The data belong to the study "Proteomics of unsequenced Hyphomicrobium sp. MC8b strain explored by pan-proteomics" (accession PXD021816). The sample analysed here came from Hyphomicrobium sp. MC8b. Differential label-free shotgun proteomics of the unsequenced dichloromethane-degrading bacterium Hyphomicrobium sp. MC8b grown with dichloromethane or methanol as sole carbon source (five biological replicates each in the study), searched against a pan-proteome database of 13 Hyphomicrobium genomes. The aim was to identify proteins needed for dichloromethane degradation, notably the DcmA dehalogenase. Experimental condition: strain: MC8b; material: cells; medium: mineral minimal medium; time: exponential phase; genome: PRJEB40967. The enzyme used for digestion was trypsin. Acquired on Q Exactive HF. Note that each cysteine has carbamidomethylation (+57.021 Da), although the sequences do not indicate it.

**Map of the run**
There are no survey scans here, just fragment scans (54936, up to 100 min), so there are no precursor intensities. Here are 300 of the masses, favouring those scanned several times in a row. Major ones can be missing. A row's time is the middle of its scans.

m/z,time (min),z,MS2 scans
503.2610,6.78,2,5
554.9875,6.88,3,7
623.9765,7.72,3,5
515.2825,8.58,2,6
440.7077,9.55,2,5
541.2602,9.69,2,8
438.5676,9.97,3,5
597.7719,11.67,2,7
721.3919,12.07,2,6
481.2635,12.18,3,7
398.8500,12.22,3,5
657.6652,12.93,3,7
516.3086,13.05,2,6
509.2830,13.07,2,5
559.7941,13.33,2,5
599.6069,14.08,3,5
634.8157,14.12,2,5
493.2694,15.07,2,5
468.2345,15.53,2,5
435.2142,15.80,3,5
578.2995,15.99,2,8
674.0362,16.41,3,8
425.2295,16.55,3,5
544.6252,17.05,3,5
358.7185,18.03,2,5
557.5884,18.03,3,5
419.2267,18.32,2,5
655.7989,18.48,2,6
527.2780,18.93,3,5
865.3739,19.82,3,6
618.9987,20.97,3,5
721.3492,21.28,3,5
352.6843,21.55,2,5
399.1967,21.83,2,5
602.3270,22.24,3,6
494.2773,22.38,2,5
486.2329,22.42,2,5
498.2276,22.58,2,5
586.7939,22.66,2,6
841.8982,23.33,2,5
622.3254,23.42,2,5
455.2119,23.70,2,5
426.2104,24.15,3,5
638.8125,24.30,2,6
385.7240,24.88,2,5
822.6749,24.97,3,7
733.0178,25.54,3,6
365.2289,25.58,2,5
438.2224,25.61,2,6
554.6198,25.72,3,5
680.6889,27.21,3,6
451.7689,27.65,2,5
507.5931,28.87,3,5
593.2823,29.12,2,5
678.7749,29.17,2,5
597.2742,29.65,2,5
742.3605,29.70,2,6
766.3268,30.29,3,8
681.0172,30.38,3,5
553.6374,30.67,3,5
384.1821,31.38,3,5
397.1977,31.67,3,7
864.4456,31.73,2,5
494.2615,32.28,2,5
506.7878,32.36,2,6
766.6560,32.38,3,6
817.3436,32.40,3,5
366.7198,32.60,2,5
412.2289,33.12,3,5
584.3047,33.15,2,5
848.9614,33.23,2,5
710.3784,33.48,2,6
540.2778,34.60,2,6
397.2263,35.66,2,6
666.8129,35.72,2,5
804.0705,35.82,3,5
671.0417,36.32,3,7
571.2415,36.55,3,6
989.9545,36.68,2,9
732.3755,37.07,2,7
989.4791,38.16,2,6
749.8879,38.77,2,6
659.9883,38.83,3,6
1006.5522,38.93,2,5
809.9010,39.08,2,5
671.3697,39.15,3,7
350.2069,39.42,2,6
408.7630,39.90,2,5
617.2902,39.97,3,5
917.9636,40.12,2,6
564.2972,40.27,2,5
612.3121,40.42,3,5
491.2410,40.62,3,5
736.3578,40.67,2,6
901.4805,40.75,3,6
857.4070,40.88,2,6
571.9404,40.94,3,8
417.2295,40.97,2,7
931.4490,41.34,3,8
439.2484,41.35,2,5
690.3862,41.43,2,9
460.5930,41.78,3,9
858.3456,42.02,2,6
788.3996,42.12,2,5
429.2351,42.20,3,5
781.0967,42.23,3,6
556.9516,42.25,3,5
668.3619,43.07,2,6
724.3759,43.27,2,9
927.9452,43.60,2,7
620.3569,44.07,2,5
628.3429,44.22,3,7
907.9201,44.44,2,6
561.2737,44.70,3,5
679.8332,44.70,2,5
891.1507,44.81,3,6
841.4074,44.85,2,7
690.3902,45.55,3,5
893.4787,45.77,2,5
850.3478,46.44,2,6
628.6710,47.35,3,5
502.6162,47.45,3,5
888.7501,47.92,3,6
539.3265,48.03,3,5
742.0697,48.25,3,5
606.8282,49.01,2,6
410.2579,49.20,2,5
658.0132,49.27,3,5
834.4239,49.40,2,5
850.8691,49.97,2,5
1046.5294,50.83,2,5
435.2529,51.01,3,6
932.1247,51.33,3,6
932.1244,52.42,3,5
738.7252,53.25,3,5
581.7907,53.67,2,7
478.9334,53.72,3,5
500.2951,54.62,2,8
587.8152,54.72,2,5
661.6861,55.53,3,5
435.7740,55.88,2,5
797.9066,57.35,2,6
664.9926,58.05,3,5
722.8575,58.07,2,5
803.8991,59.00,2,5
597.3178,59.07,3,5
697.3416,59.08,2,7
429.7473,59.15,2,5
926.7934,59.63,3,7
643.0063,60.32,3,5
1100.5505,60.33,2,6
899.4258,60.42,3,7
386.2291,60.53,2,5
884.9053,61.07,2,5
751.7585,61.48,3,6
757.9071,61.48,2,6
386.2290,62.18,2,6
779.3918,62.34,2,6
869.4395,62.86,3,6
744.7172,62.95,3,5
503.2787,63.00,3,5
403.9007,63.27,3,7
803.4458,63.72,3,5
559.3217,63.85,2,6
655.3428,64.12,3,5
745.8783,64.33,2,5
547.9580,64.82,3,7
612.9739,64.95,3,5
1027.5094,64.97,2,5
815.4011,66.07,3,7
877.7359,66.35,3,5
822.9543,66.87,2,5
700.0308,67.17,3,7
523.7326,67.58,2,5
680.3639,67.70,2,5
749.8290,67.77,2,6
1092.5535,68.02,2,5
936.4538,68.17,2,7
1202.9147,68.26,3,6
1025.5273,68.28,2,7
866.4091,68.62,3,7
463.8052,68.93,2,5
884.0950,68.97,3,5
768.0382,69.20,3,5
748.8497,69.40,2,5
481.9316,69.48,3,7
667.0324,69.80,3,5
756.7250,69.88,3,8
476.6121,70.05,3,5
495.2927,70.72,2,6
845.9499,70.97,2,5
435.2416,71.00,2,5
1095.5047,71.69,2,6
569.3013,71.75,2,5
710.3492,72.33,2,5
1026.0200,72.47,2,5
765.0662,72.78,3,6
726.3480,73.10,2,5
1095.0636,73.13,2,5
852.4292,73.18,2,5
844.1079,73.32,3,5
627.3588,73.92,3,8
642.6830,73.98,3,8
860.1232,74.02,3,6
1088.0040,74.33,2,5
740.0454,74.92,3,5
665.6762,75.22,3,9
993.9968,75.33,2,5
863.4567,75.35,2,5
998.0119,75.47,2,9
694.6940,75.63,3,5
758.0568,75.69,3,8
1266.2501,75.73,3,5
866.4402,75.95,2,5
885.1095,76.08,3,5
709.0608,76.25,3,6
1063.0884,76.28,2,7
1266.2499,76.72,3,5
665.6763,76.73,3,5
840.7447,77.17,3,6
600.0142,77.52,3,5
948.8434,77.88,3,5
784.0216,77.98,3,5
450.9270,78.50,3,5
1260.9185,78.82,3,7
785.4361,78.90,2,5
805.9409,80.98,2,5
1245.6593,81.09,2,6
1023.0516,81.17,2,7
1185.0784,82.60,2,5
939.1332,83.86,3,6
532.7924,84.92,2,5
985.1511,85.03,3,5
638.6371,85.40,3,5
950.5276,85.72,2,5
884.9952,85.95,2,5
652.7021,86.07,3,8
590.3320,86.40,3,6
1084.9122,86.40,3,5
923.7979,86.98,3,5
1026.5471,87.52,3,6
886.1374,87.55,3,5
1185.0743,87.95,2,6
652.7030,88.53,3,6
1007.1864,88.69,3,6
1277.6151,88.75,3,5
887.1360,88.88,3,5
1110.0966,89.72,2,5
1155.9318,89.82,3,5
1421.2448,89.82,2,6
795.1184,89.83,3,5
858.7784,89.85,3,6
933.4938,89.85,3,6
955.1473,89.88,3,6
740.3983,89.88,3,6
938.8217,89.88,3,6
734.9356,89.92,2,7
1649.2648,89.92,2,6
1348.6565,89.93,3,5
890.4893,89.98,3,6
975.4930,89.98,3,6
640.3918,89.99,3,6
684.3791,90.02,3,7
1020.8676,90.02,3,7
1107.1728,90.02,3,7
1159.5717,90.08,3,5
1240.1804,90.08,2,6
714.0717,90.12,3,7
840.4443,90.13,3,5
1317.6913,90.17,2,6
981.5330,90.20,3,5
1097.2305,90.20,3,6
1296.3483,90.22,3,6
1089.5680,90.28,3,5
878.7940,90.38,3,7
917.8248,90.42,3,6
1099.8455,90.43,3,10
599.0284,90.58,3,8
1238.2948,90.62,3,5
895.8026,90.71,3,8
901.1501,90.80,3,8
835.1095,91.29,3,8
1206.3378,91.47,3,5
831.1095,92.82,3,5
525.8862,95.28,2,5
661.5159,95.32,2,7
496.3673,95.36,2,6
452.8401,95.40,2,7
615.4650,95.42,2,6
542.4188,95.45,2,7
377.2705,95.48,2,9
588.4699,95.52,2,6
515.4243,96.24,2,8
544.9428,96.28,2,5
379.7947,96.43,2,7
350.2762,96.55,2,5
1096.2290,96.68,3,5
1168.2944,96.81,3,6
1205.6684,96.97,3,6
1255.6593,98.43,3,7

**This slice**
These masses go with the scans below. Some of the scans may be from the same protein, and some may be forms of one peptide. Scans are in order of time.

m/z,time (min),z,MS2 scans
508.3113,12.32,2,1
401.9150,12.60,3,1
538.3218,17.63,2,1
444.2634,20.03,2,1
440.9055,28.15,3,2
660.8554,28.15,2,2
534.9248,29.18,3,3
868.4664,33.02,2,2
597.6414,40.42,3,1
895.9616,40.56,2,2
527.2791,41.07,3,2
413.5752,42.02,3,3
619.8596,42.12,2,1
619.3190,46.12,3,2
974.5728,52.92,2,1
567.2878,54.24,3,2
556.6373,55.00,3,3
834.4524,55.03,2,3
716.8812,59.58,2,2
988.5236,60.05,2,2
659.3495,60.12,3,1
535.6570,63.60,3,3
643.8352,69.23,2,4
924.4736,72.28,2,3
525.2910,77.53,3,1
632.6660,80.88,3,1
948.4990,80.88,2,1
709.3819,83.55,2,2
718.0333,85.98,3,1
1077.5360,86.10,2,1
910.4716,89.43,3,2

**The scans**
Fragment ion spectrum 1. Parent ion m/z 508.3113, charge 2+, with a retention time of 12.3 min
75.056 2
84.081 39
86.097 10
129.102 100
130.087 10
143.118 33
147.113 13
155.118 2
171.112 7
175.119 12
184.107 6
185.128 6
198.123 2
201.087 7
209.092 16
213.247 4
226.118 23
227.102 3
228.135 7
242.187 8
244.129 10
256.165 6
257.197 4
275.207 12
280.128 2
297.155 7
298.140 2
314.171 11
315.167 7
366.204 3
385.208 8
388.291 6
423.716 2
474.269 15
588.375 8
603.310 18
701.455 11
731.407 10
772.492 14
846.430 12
Sequences that fit: {"DKALAELKK": "99%"}
Source protein: Lon protease (lon, N0BBD3, Hyphomicrobium denitrificans)
Peak assignments: 147.113 y1 | 275.207 y2 | 388.291 y3 | 588.375 y5 | 701.455 y6 | 772.492 y7 | 244.129 b2 | 315.167 b3 | 129.102 y1-H2O | 130.087 y1-NH3 | 257.197 y2-H2O | 226.118 b2-H2O | 227.102 b2-NH3 | 297.155 b3-H2O | 298.140 b3-NH3 | 256.165 int ALA | 314.171 int LAE | 385.208 int ALAE | 84.081 K-NH3 immonium | 86.097 L/I immonium
Probably co-isolated: GIDKEAVER [z=2] - 171.112 b2 | 175.119 y1 | 474.269 y4 | 603.310 y5 | 731.407 y6 | 846.430 y7

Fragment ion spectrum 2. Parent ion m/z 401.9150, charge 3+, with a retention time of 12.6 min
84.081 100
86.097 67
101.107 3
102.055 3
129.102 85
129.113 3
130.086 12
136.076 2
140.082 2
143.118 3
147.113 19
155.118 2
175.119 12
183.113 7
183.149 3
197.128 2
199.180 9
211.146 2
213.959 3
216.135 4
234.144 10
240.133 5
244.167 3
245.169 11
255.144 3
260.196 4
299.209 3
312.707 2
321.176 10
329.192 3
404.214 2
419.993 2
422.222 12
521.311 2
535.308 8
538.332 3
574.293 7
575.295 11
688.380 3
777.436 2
Sequences that fit: {"KAVKEILTSSK": "99%"}
Source protein: Lon protease (lon, N0BBD3, Hyphomicrobium denitrificans)
Peak assignments: 147.113 y1 | 234.144 y2 | 321.176 y3 | 422.222 y4 | 535.308 y5 | 777.436 y7 | 299.209 b3 | 129.102 y1-H2O | 130.086 y1-NH3 | 216.135 y2-H2O | 404.214 y4-H2O | 183.113 b2-NH3 | 101.107 a1 | 84.081 K-NH3 immonium | 86.097 L/I immonium | 102.055 E immonium

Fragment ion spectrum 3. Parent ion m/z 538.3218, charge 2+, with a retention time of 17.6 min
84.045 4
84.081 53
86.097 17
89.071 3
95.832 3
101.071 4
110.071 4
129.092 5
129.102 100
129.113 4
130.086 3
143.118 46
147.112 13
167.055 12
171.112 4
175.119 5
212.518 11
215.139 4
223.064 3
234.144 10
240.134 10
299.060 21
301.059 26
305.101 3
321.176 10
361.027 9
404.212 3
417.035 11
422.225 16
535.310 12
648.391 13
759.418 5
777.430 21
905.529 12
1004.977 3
Relative to scan 2, this peptide measures about 128.09 Da lighter. Recurring here: scan 2's y1, y2, y3, y4, y5 and y7. Moved by the same mass: scan 2's b3 to 171.112 (b2 here).
Sequences that fit: {"AVKEILTSSK": "99%"}
Source protein: Lon protease (lon, N0BBD3, Hyphomicrobium denitrificans)
Peak assignments: 147.112 y1 | 234.144 y2 | 321.176 y3 | 422.225 y4 | 535.310 y5 | 648.391 y6 | 777.430 y7 | 905.529 y8 | 171.112 b2 | 129.102 y1-H2O | 130.086 y1-NH3 | 404.212 y4-H2O | 759.418 y7-H2O | 143.118 a2 | 84.045 E-H2O immonium | 84.081 K-NH3 immonium | 86.097 L/I immonium

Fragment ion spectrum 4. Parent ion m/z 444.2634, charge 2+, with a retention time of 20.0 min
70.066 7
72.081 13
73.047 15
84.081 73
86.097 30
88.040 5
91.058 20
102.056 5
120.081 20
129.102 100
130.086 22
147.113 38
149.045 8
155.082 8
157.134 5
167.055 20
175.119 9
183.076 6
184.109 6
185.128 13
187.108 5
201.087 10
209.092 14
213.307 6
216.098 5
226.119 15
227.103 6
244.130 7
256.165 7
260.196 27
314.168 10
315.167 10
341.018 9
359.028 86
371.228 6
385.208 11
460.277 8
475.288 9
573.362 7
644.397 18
Against scan 1, the neutral mass is about 128.10 Da lighter. Recurring here: that scan's b2, b3 and y1. Moved by the same mass: that scan's y3 to 260.196 (y2 here), y5 to 460.277 (y4 here), y6 to 573.362 (y5 here), y7 to 644.397 (y6 here).
Sequences that fit: {"DKALAELK": "99%"}
Source protein: Lon protease (lon, N0BBD3, Hyphomicrobium denitrificans)
Peak assignments: 147.113 y1 | 260.196 y2 | 460.277 y4 | 573.362 y5 | 644.397 y6 | 244.130 b2 | 315.167 b3 | 129.102 y1-H2O | 130.086 y1-NH3 | 371.228 y3-H2O | 226.119 b2-H2O | 227.103 b2-NH3 | 88.040 a1 | 256.165 int ALA | 385.208 int ALAE | 84.081 K-NH3 immonium | 86.097 L/I immonium | 102.056 E immonium

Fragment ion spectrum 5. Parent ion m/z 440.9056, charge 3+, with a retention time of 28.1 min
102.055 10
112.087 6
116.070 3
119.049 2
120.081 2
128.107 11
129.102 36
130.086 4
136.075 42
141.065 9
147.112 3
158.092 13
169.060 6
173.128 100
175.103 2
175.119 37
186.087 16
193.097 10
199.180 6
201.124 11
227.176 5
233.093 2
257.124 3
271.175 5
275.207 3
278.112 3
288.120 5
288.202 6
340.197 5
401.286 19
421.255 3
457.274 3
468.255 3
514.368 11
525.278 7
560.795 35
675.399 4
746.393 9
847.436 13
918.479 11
Sequences that fit: {"SIANATGREFVR": "90%"}
Source protein: Lon protease (lon, N0BBD3, Hyphomicrobium denitrificans)
Peak assignments: 175.119 y1 | 421.255 y3 | 468.255 y8++ | 525.278 y9++ | 560.795 y10++ | 201.124 b2 | 158.092 y1-NH3 | 746.393 y6-NH3 | 847.436 y7-NH3 | 918.479 y8-NH3 | 173.128 a2 | 186.087 int AN | 257.124 int ANA | 102.055 E immonium | 112.087 R-NH3 immonium | 120.081 F immonium

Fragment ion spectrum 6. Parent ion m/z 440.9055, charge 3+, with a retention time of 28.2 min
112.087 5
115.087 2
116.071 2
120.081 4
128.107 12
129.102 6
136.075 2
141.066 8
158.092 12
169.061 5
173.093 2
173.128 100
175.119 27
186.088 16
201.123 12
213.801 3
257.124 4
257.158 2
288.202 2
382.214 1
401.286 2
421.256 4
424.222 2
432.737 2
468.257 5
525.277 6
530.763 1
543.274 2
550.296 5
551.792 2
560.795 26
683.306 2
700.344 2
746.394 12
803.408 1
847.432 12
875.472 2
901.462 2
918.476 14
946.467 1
The same precursor as scan 5 and at about the same time. The peaks in common include scan 5's b2, y1, y3, y8++, y9++ and y10++.
Sequences that fit: {"SIANATGREFVR": "99%"}
Source protein: Lon protease (lon, N0BBD3, Hyphomicrobium denitrificans)
Peak assignments: 175.119 y1 | 421.256 y3 | 550.296 y4 | 382.214 y6++ | 432.737 y7++ | 468.257 y8++ | 525.277 y9++ | 560.795 y10++ | 201.123 b2 | 158.092 y1-NH3 | 257.158 y2-NH3 | 746.394 y6-NH3 | 424.222 y7-NH3++ | 918.476 y8-NH3 | 551.792 y10-H2O++ | 173.128 a2 | 173.093 int AT | 186.088 int AN | 257.124 int ANA | 112.087 R-NH3 immonium | 120.081 F immonium

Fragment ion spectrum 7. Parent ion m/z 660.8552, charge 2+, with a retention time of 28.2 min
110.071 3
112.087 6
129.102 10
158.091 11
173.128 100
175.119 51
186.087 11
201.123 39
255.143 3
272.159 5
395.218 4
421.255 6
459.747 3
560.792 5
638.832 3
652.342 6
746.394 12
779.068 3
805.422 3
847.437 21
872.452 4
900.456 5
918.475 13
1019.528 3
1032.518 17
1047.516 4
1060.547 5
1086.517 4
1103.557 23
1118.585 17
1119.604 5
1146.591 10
The same neutral mass as scan 5, at another charge and at about the same time. Recurring here: scan 5's b2, y1, y3 and y10++.
Sequences that fit: {"SIANATGREFVR": "90%"}
Source protein: Lon protease (lon, N0BBD3, Hyphomicrobium denitrificans)
Peak assignments: 175.119 y1 | 421.255 y3 | 560.792 y10++ | 201.123 b2 | 272.159 b3 | 900.456 b9 | 1047.516 b10 | 1146.591 b11 | 158.091 y1-NH3 | 746.394 y6-NH3 | 847.437 y7-NH3 | 918.475 y8-NH3 | 459.747 y8-NH3++ | 1032.518 y9-NH3 | 1103.557 y10-NH3 | 173.128 a2 | 872.452 a9 | 1019.528 a10 | 652.342 prec-NH3++ | 186.087 int AN | 112.087 R-NH3 immonium

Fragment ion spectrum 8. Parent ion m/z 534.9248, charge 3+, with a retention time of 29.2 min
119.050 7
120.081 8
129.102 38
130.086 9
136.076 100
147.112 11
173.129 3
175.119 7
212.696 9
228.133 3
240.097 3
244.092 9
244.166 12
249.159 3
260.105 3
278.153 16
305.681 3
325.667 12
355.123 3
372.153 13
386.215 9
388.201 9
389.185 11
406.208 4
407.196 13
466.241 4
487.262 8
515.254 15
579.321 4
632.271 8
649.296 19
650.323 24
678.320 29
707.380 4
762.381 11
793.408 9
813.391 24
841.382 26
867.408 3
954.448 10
Sequences that fit: {"TQREYYLNEQMK": "99%"}
Source protein: Lon protease (lon, N0BBD3, Hyphomicrobium denitrificans)
Peak assignments: 147.112 y1 | 278.153 y2 | 406.208 y3 | 649.296 y5 | 762.381 y6 | 386.215 b3 | 515.254 b4 | 678.320 b5 | 841.382 b6 | 129.102 y1-H2O | 130.086 y1-NH3 | 388.201 y3-H2O | 389.185 y3-NH3 | 632.271 y5-NH3 | 487.262 a4 | 650.323 a5 | 813.391 a6 | 228.133 int LN | 244.092 int NE | 260.105 int QM | 372.153 int NEQ | 136.076 Y immonium

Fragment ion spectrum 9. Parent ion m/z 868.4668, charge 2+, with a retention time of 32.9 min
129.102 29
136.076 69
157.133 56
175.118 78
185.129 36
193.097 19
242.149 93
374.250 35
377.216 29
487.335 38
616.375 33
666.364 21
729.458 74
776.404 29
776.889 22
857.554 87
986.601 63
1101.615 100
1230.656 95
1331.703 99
Sequences that fit: {"LAGYTEDEKLEIAKR": "99%"}
Source protein: Lon protease (lon, N0BBD3, Hyphomicrobium denitrificans)
Peak assignments: 175.118 y1 | 374.250 y3 | 487.335 y4 | 616.375 y5 | 729.458 y6 | 857.554 y7 | 986.601 y8 | 1101.615 y9 | 1230.656 y10 | 1331.703 y11 | 666.364 y11++ | 776.404 y13++ | 185.129 b2 | 242.149 b3 | 157.133 a2 | 136.076 Y immonium

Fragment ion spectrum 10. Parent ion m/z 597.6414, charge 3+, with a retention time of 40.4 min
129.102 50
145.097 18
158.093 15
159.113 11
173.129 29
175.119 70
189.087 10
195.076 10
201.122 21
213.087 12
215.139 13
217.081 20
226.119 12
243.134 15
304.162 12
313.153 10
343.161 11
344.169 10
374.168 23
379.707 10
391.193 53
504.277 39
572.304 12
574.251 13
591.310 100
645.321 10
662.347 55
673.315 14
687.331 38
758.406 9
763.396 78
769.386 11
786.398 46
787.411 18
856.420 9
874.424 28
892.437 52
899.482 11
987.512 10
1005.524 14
Sequences that fit: {"ISDKQDVLETASISER": "99%"}
Source protein: Lon protease (lon, N0BBD3, Hyphomicrobium denitrificans)
Peak assignments: 175.119 y1 | 304.162 y2 | 391.193 y3 | 504.277 y4 | 591.310 y5 | 662.347 y6 | 763.396 y7 | 892.437 y8 | 1005.524 y9 | 201.122 b2 | 572.304 b5 | 687.331 b6 | 344.169 b6++ | 786.398 b7 | 899.482 b8 | 158.093 y1-NH3 | 374.168 y3-NH3 | 645.321 y6-NH3 | 874.424 y8-H2O | 987.512 y9-H2O | 173.129 a2 | 758.406 a7 | 189.087 int SE-CO | 215.139 int LE-CO | 217.081 int SE | 243.134 int LE | 343.161 int QDV

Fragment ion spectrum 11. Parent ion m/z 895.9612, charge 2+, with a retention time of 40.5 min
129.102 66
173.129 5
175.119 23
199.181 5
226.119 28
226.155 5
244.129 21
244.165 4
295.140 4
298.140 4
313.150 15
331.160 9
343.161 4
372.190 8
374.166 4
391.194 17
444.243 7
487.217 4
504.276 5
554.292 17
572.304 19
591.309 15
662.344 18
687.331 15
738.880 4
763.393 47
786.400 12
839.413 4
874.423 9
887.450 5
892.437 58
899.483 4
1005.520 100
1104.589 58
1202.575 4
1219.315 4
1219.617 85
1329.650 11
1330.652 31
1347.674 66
Same neutral mass as scan 10, at another charge and at about the same time. The peaks in common include that scan's y1, y3, y4, y5, y6, y7, y8 and y9.
Sequences that fit: {"ISDKQDVLETASISER": "99%"}
Source protein: Lon protease (lon, N0BBD3, Hyphomicrobium denitrificans)
Peak assignments: 175.119 y1 | 391.194 y3 | 504.276 y4 | 591.309 y5 | 662.344 y6 | 763.393 y7 | 892.437 y8 | 1005.520 y9 | 1104.589 y10 | 1219.617 y11 | 1347.674 y12 | 839.413 y15++ | 444.243 b4 | 572.304 b5 | 687.331 b6 | 786.400 b7 | 899.483 b8 | 374.166 y3-NH3 | 874.423 y8-H2O | 1330.652 y12-NH3 | 298.140 b3-H2O | 554.292 b5-H2O | 173.129 a2 | 887.450 prec-NH3++ | 244.129 int DK | 313.150 int SDK-H2O | 331.160 int SDK | 343.161 int QDV | 372.190 int DKQ | 487.217 int DKQD

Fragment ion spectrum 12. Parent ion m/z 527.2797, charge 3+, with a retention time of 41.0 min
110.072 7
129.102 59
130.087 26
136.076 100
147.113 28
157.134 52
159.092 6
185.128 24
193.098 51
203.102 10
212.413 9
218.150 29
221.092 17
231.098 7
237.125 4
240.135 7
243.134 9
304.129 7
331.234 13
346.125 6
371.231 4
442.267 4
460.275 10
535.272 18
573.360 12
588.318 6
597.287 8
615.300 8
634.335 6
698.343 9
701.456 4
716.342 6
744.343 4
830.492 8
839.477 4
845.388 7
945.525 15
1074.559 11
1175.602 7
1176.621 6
Against scan 9, the neutral mass is about 156.10 Da lighter. Shared peaks include scan 9's b2. Shifted by that mass: that scan's y3 to 218.150 (y2 here), y4 to 331.234 (y3 here), y5 to 460.275 (y4 here), y6 to 573.360 (y5 here), y7 to 701.456 (y6 here).
Sequences that fit: {"LAGYTEDEKLEIAK": "99%"}
Source protein: Lon protease (lon, N0BBD3, Hyphomicrobium denitrificans)
Peak assignments: 147.113 y1 | 218.150 y2 | 331.234 y3 | 460.275 y4 | 573.360 y5 | 701.456 y6 | 830.492 y7 | 945.525 y8 | 1074.559 y9 | 1175.602 y10 | 588.318 y10++ | 698.343 y12++ | 185.128 b2 | 129.102 y1-H2O | 130.087 y1-NH3 | 442.267 y4-H2O | 157.134 a2 | 193.098 int GY-CO | 203.102 int TE-CO | 221.092 int GY | 231.098 int TE | 243.134 int LE | 346.125 int TED | 371.231 int EKL | 136.076 Y immonium

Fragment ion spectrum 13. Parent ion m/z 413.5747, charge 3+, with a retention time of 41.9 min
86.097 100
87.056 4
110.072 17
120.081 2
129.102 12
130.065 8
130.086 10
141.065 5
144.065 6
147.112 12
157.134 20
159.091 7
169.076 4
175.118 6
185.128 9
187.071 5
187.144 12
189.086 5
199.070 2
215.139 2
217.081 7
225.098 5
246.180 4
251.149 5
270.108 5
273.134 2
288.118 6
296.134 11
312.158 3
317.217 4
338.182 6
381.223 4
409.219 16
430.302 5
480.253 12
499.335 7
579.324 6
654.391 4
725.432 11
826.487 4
Sequences that fit: {"LADTIASHLAVK": "99%"}
Source protein: Lon protease (lon, N0BBD3, Hyphomicrobium denitrificans)
Peak assignments: 147.112 y1 | 246.180 y2 | 317.217 y3 | 430.302 y4 | 654.391 y6 | 725.432 y7 | 185.128 b2 | 129.102 y1-H2O | 130.086 y1-NH3 | 157.134 a2 | 187.071 int AD | 187.144 int TI-CO | 189.086 int DT-CO | 199.070 int DT-H2O | 215.139 int TI | 217.081 int DT | 225.098 int SH | 251.149 int HL | 270.108 int ADT-H2O | 288.118 int ADT | 296.134 int ASH | 338.182 int SHL | 409.219 int IASH | 86.097 L/I immonium | 110.072 H immonium

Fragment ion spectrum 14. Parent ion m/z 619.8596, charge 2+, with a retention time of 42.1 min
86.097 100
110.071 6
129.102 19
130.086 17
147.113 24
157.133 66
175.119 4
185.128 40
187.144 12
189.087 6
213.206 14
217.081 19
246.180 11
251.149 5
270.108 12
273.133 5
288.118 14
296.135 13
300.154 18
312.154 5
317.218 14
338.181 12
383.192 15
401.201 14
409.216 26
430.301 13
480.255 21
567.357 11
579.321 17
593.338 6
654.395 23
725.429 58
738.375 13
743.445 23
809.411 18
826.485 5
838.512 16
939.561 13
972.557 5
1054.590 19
The same neutral mass as scan 13, at another charge and at about the same time. Recurring here: that scan's b2, y1, y2, y3, y4, y6 and y7.
Sequences that fit: {"LADTIASHLAVK": "99%"}
Source protein: Lon protease (lon, N0BBD3, Hyphomicrobium denitrificans)
Peak assignments: 147.113 y1 | 246.180 y2 | 317.218 y3 | 430.301 y4 | 567.357 y5 | 654.395 y6 | 725.429 y7 | 838.512 y8 | 939.561 y9 | 1054.590 y10 | 185.128 b2 | 300.154 b3 | 401.201 b4 | 809.411 b8 | 129.102 y1-H2O | 130.086 y1-NH3 | 383.192 b4-H2O | 157.133 a2 | 189.087 int DT-CO | 217.081 int DT | 251.149 int HL | 270.108 int ADT-H2O | 288.118 int ADT | 296.135 int ASH | 338.181 int SHL | 409.216 int IASH | 86.097 L/I immonium | 110.071 H immonium

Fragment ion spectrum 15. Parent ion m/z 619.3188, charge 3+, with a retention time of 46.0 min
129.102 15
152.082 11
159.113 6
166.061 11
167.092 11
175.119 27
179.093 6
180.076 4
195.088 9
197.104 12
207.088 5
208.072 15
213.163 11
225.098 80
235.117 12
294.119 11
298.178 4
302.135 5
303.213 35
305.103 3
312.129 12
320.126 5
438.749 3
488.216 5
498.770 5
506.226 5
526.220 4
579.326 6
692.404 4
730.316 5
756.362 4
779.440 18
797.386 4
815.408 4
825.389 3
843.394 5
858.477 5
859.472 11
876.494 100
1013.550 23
Sequences that fit: {"SHSVDFGIHPSLFEKR": "99%"}
Source protein: Lon protease (lon, N0BBD3, Hyphomicrobium denitrificans)
Peak assignments: 175.119 y1 | 303.213 y2 | 579.326 y4 | 692.404 y5 | 779.440 y6 | 876.494 y7 | 438.749 y7++ | 1013.550 y8 | 225.098 b2 | 312.129 b3 | 526.220 b5 | 730.316 b7 | 843.394 b8 | 858.477 y7-H2O | 859.472 y7-NH3 | 498.770 y8-NH3++ | 207.088 b2-H2O | 294.119 b3-H2O | 825.389 b8-H2O | 197.104 a2 | 815.408 a8 | 235.117 int HP | 302.135 int SVD | 320.126 int DFG

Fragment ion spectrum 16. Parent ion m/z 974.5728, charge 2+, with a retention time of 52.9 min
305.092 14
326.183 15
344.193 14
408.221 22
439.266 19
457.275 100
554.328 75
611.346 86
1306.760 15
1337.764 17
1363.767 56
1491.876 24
Sequences that fit: {"TNKLKGPILCLVGPPGVGK": "90%"}
Source protein: Lon protease (lon, N0BBD3, Hyphomicrobium denitrificans)
Peak assignments: 554.328 y6 | 611.346 y7 | 1306.760 y13 | 1363.767 y14 | 344.193 b3 | 457.275 b4 | 1491.876 b14 | 326.183 b3-H2O | 439.266 b4-H2O | 408.221 int PPGVG

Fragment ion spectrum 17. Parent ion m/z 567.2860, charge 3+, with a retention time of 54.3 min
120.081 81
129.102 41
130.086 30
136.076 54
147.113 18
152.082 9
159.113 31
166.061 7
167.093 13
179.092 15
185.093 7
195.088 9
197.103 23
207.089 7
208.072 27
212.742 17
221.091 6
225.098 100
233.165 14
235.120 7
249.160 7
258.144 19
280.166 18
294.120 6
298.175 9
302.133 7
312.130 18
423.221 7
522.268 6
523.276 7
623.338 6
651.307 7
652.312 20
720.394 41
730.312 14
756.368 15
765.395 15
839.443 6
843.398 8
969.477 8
Against scan 15, the neutral mass is about 156.10 Da lighter. Recurring here: scan 15's b2, b3, b7 and b8. Shifted by that mass: that scan's y2 to 147.113 (y1 here), y4 to 423.221 (y3 here), y6 to 623.338 (y5 here), y7 to 720.394 (y6 here).
Sequences that fit: {"SHSVDFGIHPSLFEK": "99%"}
Source protein: Lon protease (lon, N0BBD3, Hyphomicrobium denitrificans)
Peak assignments: 147.113 y1 | 423.221 y3 | 623.338 y5 | 720.394 y6 | 225.098 b2 | 312.130 b3 | 730.312 b7 | 843.398 b8 | 129.102 y1-H2O | 130.086 y1-NH3 | 258.144 y2-H2O | 839.443 y7-H2O | 207.089 b2-H2O | 294.120 b3-H2O | 197.103 a2 | 185.093 int PS | 235.120 int HP | 280.166 int PSL-H2O | 298.175 int PSL | 302.133 int SVD | 120.081 F immonium

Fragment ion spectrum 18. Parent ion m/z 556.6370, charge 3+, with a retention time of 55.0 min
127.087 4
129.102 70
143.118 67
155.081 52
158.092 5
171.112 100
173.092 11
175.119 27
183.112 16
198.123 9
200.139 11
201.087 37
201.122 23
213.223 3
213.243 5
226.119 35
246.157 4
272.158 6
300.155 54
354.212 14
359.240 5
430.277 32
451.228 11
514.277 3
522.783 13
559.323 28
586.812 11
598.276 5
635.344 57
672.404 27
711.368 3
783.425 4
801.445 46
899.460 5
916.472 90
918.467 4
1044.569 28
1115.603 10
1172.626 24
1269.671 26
Sequences that fit: {"VAEVPGAKDELEALAR": "99%"}
Source protein: Lon protease (lon, N0BBD3, Hyphomicrobium denitrificans)
Peak assignments: 175.119 y1 | 246.157 y2 | 359.240 y3 | 430.277 y4 | 559.323 y5 | 672.404 y6 | 801.445 y7 | 916.472 y8 | 1044.569 y9 | 522.783 y9++ | 1115.603 y10 | 1172.626 y11 | 586.812 y11++ | 1269.671 y12 | 635.344 y12++ | 171.112 b2 | 300.155 b3 | 158.092 y1-NH3 | 514.277 y9-NH3++ | 143.118 a2 | 272.158 a3 | 127.087 int PG-CO | 155.081 int PG | 173.092 int AE-CO | 200.139 int AK | 201.087 int AE | 226.119 int PGA | 354.212 int PGAK

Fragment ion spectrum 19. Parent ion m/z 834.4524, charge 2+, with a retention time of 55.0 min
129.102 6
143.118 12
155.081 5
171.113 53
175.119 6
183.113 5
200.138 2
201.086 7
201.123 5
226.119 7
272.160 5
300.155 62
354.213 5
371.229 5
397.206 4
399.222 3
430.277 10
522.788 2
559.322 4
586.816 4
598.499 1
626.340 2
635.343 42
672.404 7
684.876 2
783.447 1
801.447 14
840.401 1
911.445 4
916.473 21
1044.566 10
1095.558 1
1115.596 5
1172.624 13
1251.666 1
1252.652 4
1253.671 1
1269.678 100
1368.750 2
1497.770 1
Same neutral mass as scan 18, in a different charge state and at about the same time. The peaks in common include scan 18's y8, y9, y9++, y10, y11, y11++, y12 and y12++.
Sequences that fit: {"VAEVPGAKDELEALAR": "99%"}
Source protein: Lon protease (lon, N0BBD3, Hyphomicrobium denitrificans)
Peak assignments: 175.119 y1 | 430.277 y4 | 559.322 y5 | 672.404 y6 | 801.447 y7 | 916.473 y8 | 1044.566 y9 | 522.788 y9++ | 1115.596 y10 | 1172.624 y11 | 586.816 y11++ | 1269.678 y12 | 635.343 y12++ | 1368.750 y13 | 684.876 y13++ | 171.113 b2 | 300.155 b3 | 399.222 b4 | 1251.666 y12-H2O | 1252.652 y12-NH3 | 626.340 y12-H2O++ | 143.118 a2 | 272.160 a3 | 371.229 a4 | 155.081 int PG | 200.138 int AK | 201.086 int AE | 226.119 int PGA | 354.213 int PGAK | 397.206 int AEVP

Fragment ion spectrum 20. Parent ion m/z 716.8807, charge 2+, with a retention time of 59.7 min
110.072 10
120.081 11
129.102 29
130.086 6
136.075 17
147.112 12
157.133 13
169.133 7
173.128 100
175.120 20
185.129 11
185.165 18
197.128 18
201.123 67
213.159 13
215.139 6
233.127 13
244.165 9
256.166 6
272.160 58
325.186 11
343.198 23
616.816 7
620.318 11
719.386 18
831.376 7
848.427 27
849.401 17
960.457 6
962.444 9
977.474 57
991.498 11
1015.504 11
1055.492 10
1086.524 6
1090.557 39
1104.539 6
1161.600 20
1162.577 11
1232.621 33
Sequences that fit: {"SIAALEEVMRADK": "99%"}
Source protein: Lon protease (lon, N0BBD3, Hyphomicrobium denitrificans)
Peak assignments: 147.112 y1 | 620.318 y5 | 719.386 y6 | 848.427 y7 | 977.474 y8 | 1090.557 y9 | 1161.600 y10 | 1232.621 y11 | 616.816 y11++ | 201.123 b2 | 272.160 b3 | 343.198 b4 | 129.102 y1-H2O | 130.086 y1-NH3 | 325.186 b4-H2O | 173.128 a2 | 244.165 a3 | 157.133 int IA-CO | 185.129 int IA | 256.166 int IAA

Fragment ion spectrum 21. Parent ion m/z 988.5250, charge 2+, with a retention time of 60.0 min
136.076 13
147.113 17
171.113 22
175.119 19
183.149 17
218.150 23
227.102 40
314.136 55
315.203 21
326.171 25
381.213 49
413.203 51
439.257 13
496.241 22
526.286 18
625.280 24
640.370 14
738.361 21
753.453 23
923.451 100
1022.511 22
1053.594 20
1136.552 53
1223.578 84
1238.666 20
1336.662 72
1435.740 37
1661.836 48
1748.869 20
Sequences that fit: {"KVSPEVLSNVGQIEDYAK": "99%"}
Source protein: Lon protease (lon, N0BBD3, Hyphomicrobium denitrificans)
Peak assignments: 147.113 y1 | 218.150 y2 | 381.213 y3 | 496.241 y4 | 625.280 y5 | 738.361 y6 | 923.451 y8 | 1022.511 y9 | 1136.552 y10 | 1223.578 y11 | 1336.662 y12 | 1435.740 y13 | 1661.836 y15 | 1748.869 y16 | 315.203 b3 | 640.370 b6 | 753.453 b7 | 1053.594 b10 | 1238.666 b12 | 227.102 int PE | 314.136 int SPE | 326.171 int PEV | 413.203 int VSPE | 439.257 int PEVL | 526.286 int PEVLS | 136.076 Y immonium

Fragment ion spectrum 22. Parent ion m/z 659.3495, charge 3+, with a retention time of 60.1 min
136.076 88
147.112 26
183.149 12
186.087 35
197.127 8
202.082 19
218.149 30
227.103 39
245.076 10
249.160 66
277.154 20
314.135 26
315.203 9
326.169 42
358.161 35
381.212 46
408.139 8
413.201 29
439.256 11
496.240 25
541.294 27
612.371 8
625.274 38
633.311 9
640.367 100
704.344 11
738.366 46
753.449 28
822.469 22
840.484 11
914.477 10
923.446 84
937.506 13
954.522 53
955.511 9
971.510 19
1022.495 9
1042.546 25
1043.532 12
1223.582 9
The same neutral mass as scan 21, in a different charge state and at about the same time. Shared peaks include scan 21's y1, y2, y3, y4, y5, y6, y8 and y11.
Sequences that fit: {"KVSPEVLSNVGQIEDYAK": "99%"}
Source protein: Lon protease (lon, N0BBD3, Hyphomicrobium denitrificans)
Peak assignments: 147.112 y1 | 218.149 y2 | 381.212 y3 | 496.240 y4 | 625.274 y5 | 738.366 y6 | 923.446 y8 | 1223.582 y11 | 315.203 b3 | 541.294 b5 | 640.367 b6 | 753.449 b7 | 840.484 b8 | 954.522 b9 | 822.469 b8-H2O | 937.506 b9-NH3 | 612.371 a6 | 186.087 int GQ | 202.082 int SN | 227.103 int PE | 245.076 int ED | 314.135 int SPE | 326.169 int PEV | 358.161 int IED | 408.139 int EDY | 413.201 int VSPE | 439.256 int PEVL | 136.076 Y immonium

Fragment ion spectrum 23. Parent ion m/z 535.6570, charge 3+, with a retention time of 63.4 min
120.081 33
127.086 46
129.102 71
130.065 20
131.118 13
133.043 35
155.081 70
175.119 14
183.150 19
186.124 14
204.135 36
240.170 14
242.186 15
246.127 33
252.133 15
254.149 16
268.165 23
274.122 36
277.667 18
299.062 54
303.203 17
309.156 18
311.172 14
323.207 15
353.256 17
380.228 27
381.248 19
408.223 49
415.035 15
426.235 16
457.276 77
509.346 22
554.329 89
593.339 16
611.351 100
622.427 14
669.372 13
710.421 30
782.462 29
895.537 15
Sequences that fit: {"LKGPILCLVGPPGVGK": "99%"}
Source protein: Lon protease (lon, N0BBD3, Hyphomicrobium denitrificans)
Peak assignments: 204.135 y2 | 303.203 y3 | 457.276 y5 | 554.329 y6 | 277.667 y6++ | 611.351 y7 | 710.421 y8 | 242.186 b2 | 509.346 b5 | 622.427 b6 | 782.462 b7 | 895.537 b8 | 129.102 y1-H2O | 186.124 y2-H2O | 252.133 int GPP | 254.149 int VGP | 268.165 int GPI | 309.156 int GPPG | 311.172 int PGVG | 381.248 int GPIL | 408.223 int PPGVG | 133.043 C(cam) immonium

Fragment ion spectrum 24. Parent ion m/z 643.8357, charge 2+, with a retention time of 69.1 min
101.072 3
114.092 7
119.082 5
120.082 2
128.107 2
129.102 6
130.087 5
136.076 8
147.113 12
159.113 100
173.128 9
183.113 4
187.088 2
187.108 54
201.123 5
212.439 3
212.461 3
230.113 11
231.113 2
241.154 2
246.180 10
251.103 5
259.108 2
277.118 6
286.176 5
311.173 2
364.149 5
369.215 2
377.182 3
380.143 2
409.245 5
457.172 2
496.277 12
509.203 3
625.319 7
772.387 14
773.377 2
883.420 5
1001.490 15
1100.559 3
Sequences that fit: {"SVVTQFESYVK": "99%"}
Source protein: Lon protease (lon, N0BBD3, Hyphomicrobium denitrificans)
Peak assignments: 147.113 y1 | 246.180 y2 | 409.245 y3 | 496.277 y4 | 625.319 y5 | 772.387 y6 | 1001.490 y8 | 1100.559 y9 | 187.108 b2 | 286.176 b3 | 129.102 y1-H2O | 130.087 y1-NH3 | 883.420 y7-NH3 | 369.215 b4-H2O | 773.377 b7-H2O | 159.113 a2 | 173.128 int VT-CO | 183.113 int VT-H2O | 201.123 int VT | 230.113 int TQ | 251.103 int SY | 259.108 int FE-H2O | 277.118 int FE | 364.149 int FES | 377.182 int TQF | 380.143 int ESY | 101.072 Q immonium | 120.082 F immonium | 136.076 Y immonium

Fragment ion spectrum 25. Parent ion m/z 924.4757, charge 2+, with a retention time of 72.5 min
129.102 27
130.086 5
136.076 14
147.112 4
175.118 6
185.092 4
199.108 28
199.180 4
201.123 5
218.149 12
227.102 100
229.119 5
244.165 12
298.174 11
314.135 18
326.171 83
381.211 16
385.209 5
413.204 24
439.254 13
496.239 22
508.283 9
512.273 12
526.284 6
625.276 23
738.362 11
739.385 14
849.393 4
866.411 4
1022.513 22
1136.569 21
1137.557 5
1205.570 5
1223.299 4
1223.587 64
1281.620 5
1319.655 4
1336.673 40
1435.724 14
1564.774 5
Relative to scan 22, this peptide measures about 128.09 Da lighter. Shared peaks include that scan's y1, y2, y3, y4, y5, y6 and y11. Shifted by that mass: that scan's b5 to 413.204 (b4 here), b6 to 512.273 (b5 here).
Sequences that fit: {"VSPEVLSNVGQIEDYAK": "98%"}
Source protein: Lon protease (lon, N0BBD3, Hyphomicrobium denitrificans)
Peak assignments: 147.112 y1 | 218.149 y2 | 381.211 y3 | 496.239 y4 | 625.276 y5 | 738.362 y6 | 866.411 y7 | 1022.513 y9 | 1136.569 y10 | 1223.587 y11 | 1336.673 y12 | 1435.724 y13 | 1564.774 y14 | 413.204 b4 | 512.273 b5 | 129.102 y1-H2O | 130.086 y1-NH3 | 201.123 y2-NH3 | 849.393 y7-NH3 | 1205.570 y11-H2O | 1319.655 y12-NH3 | 385.209 a4 | 185.092 int SP | 199.108 int PE-CO | 227.102 int PE | 229.119 int EV | 314.135 int SPE | 326.171 int PEV | 439.254 int PEVL | 526.284 int PEVLS | 136.076 Y immonium

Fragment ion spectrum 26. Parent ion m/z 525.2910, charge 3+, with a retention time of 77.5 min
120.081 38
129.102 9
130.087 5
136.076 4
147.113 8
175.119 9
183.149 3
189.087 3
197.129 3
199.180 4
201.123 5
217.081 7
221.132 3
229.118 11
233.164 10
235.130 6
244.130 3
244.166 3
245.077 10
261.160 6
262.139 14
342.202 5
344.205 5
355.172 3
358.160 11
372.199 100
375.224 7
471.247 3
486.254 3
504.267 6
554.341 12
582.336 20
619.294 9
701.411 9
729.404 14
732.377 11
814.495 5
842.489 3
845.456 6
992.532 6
Sequences that fit: {"RTNPLFLLDEIDK": "99%"}
Source protein: Lon protease (lon, N0BBD3, Hyphomicrobium denitrificans)
Peak assignments: 147.113 y1 | 262.139 y2 | 375.224 y3 | 504.267 y4 | 619.294 y5 | 732.377 y6 | 845.456 y7 | 992.532 y8 | 372.199 b3 | 235.130 b4++ | 582.336 b5 | 729.404 b6 | 842.489 b7 | 129.102 y1-H2O | 130.087 y1-NH3 | 244.130 y2-H2O | 486.254 y4-H2O | 355.172 b3-NH3 | 344.205 a3 | 554.341 a5 | 701.411 a6 | 814.495 a7 | 201.123 int LD-CO | 217.081 int DE-CO | 229.118 int LD | 233.164 int LF-CO | 245.077 int DE | 261.160 int LF | 342.202 int LLD | 358.160 int LDE | 471.247 int LLDE | 120.081 F immonium

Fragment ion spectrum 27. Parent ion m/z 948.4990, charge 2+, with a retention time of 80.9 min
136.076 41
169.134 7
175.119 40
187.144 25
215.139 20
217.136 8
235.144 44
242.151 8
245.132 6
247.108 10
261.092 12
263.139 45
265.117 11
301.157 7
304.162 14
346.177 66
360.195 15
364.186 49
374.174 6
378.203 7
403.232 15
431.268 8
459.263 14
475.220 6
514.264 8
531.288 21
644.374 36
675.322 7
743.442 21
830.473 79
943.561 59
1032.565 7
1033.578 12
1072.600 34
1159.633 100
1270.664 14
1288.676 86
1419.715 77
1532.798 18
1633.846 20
Sequences that fit: {"VYTLMESEISVLQVER": "90%"}
Source protein: Lon protease (lon, N0BBD3, Hyphomicrobium denitrificans)
Peak assignments: 175.119 y1 | 304.162 y2 | 403.232 y3 | 531.288 y4 | 644.374 y5 | 743.442 y6 | 830.473 y7 | 943.561 y8 | 1072.600 y9 | 1159.633 y10 | 1288.676 y11 | 1419.715 y12 | 1532.798 y13 | 1633.846 y14 | 263.139 b2 | 364.186 b3 | 514.264 y4-NH3 | 1270.664 y11-H2O | 245.132 b2-H2O | 346.177 b3-H2O | 459.263 b4-H2O | 235.144 a2 | 187.144 int TL-CO | 215.139 int TL | 242.151 int LQ | 247.108 int YT-H2O | 261.092 int ME | 265.117 int YT | 374.174 int LME | 378.203 int YTL | 475.220 int TLME | 136.076 Y immonium

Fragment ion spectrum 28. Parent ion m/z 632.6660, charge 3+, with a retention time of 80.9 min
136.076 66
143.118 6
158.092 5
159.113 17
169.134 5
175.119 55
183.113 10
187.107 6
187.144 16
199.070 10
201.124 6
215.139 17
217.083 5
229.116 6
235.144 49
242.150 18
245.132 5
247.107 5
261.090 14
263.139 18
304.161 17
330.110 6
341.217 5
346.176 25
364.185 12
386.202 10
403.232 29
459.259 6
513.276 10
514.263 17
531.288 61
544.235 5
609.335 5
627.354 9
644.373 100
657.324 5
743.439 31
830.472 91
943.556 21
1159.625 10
Same neutral mass as scan 27, at another charge and at about the same time. Shared peaks include that scan's y2, y3, y4, y5, y6, y7, y8 and y10.
Sequences that fit: {"VYTLMESEISVLQVER": "99%"}
Source protein: Lon protease (lon, N0BBD3, Hyphomicrobium denitrificans)
Peak assignments: 175.119 y1 | 304.161 y2 | 403.232 y3 | 531.288 y4 | 644.373 y5 | 743.439 y6 | 830.472 y7 | 943.556 y8 | 1159.625 y10 | 263.139 b2 | 364.185 b3 | 158.092 y1-NH3 | 386.202 y3-NH3 | 513.276 y4-H2O | 514.263 y4-NH3 | 346.176 b3-H2O | 459.259 b4-H2O | 235.144 a2 | 159.113 int SV-CO | 183.113 int IS-H2O | 187.107 int SV | 187.144 int TL-CO | 199.070 int ES-H2O | 201.124 int IS | 215.139 int TL | 217.083 int ES | 229.116 int VE | 242.150 int LQ | 245.132 int LM | 261.090 int ME | 341.217 int VLQ | 136.076 Y immonium

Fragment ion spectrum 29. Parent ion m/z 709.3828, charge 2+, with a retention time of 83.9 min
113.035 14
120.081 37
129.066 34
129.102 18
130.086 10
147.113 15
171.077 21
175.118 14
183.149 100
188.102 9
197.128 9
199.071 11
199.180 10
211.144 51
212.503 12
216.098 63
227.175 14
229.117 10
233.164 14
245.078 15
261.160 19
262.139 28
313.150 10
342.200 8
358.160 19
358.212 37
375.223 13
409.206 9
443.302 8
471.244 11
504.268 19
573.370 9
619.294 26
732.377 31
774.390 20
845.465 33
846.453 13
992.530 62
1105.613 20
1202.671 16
Compared with scan 26, this peptide measures about 156.10 Da lighter. Shared peaks include that scan's y1, y2, y3, y4, y5, y6, y7 and y8. Shifted by that mass: that scan's b3 to 216.098 (b2 here).
Sequences that fit: {"TNPLFLLDEIDK": "99%"}
Source protein: Lon protease (lon, N0BBD3, Hyphomicrobium denitrificans)
Peak assignments: 147.113 y1 | 262.139 y2 | 375.223 y3 | 504.268 y4 | 619.294 y5 | 732.377 y6 | 845.465 y7 | 992.530 y8 | 1105.613 y9 | 1202.671 y10 | 216.098 b2 | 313.150 b3 | 129.102 y1-H2O | 130.086 y1-NH3 | 199.071 b2-NH3 | 409.206 b4-NH3 | 188.102 a2 | 183.149 int PL-CO | 199.180 int LL-CO | 211.144 int PL | 227.175 int LL | 229.117 int LD | 233.164 int LF-CO | 245.078 int DE | 261.160 int LF | 342.200 int LLD | 358.160 int LDE | 358.212 int PLF | 471.244 int LLDE | 120.081 F immonium

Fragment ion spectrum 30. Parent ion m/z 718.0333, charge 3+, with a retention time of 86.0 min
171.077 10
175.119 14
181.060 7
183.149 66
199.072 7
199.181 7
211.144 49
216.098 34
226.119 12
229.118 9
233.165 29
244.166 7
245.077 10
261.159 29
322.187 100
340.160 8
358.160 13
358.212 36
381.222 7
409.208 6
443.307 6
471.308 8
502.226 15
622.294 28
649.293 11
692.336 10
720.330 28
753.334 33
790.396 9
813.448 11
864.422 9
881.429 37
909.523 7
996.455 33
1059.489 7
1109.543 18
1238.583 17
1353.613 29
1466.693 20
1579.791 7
Compared with scan 29, this peptide measures about 734.33 Da heavier. Recurring here: that scan's b2. Shifted by that mass: that scan's y1 to 881.429 (y7 here), y2 to 996.455 (y8 here), y3 to 1109.543 (y9 here), y4 to 1238.583 (y10 here), y5 to 1353.613 (y11 here).
Sequences that fit: {"TNPLFLLDEIDKMGQDFR": "99%"}
Source protein: Lon protease (lon, N0BBD3, Hyphomicrobium denitrificans)
Peak assignments: 175.119 y1 | 322.187 y2 | 622.294 y5 | 753.334 y6 | 881.429 y7 | 996.455 y8 | 1109.543 y9 | 1238.583 y10 | 1353.613 y11 | 1466.693 y12 | 1579.791 y13 | 790.396 y13++ | 216.098 b2 | 199.072 b2-NH3 | 409.208 b4-NH3 | 183.149 int PL-CO | 211.144 int PL | 229.118 int LD | 233.165 int LF-CO | 245.077 int DE | 261.159 int LF | 358.160 int LDE | 358.212 int PLF

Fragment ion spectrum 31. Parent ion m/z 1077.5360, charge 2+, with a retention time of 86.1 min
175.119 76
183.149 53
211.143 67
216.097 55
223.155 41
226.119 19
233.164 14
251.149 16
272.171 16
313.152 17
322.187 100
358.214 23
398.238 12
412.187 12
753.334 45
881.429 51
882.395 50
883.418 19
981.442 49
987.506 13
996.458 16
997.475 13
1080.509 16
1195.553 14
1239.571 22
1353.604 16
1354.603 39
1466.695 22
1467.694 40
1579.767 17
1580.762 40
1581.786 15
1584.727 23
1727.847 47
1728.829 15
Sequences that fit: {"TNPLFLLDEIDKMGQDFR as its M+2 isotope": "75%", "TN[Deamidated]PLFLLDEIDKMGQDFR as its M+1 isotope": "5%", "another sequence or form": "20%"}
The extra dalton could be deamidation or an isotope peak.
Source protein: Lon protease (lon, N0BBD3, Hyphomicrobium denitrificans)
Peak assignments for the first candidate: 175.119 y1 | 322.187 y2 | 753.334 y6 | 881.429 y7 | 996.458 y8 | 1353.604 y11 | 1466.695 y12 | 1579.767 y13 | 216.097 b2 | 313.152 b3 | 358.214 int PLF | 1354.603 y11 M+1 | 1467.694 y12 M+1 | 1580.762 y13 M+1

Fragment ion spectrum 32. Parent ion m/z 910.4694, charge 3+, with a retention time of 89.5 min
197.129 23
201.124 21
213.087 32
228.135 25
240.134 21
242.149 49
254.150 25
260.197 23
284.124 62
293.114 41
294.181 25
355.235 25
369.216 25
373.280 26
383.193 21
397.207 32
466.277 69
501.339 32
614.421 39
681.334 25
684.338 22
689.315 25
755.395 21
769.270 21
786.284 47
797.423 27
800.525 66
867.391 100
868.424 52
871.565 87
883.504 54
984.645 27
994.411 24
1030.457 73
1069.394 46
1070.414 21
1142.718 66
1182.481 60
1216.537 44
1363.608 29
Sequences that fit: unknown

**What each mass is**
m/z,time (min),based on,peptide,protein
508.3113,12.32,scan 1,DKALAELKK,lon
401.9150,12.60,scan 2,KAVKEILTSSK,lon
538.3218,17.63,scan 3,AVKEILTSSK,lon
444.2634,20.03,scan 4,DKALAELK,lon
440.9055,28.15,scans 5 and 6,SIANATGREFVR,lon
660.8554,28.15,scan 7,SIANATGREFVR,lon
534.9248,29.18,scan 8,TQREYYLNEQMK,lon
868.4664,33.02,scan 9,LAGYTEDEKLEIAKR,lon
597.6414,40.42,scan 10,ISDKQDVLETASISER,lon
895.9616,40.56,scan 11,ISDKQDVLETASISER,lon
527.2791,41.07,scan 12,LAGYTEDEKLEIAK,lon
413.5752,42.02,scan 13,LADTIASHLAVK,lon
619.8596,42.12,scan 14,LADTIASHLAVK,lon
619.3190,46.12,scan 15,SHSVDFGIHPSLFEKR,lon
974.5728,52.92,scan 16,TNKLKGPILCLVGPPGVGK,lon
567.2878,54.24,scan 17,SHSVDFGIHPSLFEK,lon
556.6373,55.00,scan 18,VAEVPGAKDELEALAR,lon
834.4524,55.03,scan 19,VAEVPGAKDELEALAR,lon
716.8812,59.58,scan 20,SIAALEEVMRADK,lon
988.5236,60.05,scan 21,KVSPEVLSNVGQIEDYAK,lon
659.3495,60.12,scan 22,KVSPEVLSNVGQIEDYAK,lon
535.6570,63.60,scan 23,LKGPILCLVGPPGVGK,lon
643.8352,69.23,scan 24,SVVTQFESYVK,lon
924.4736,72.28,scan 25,VSPEVLSNVGQIEDYAK,lon
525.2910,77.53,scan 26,RTNPLFLLDEIDK,lon
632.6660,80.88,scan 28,VYTLMESEISVLQVER,lon
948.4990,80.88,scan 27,VYTLMESEISVLQVER,lon
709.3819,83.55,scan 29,TNPLFLLDEIDK,lon
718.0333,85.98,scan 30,TNPLFLLDEIDKMGQDFR,lon
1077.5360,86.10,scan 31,TNPLFLLDEIDKMGQDFR as its M+2 isotope (uncertain),lon
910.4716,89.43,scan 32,unknown,-

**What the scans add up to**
- Scans 1, 2, 3, 4, 5, 6, 7, 8, 9, 10, 11, 12, 13, 14, 15, 16, 17, 18, 19, 20, 21, 22, 23, 24, 25, 26, 27, 28, 29, 30 and 31: 23 peptides of Lon protease (lon, N0BBD3, Hyphomicrobium denitrificans). These scans cover residues 42-54, 123-149, 153-198, 202-217, 230-241, 274-282, 349-367, 373-384, 420-438, 495-509, 559-569 and 651-666 of its 808 residues.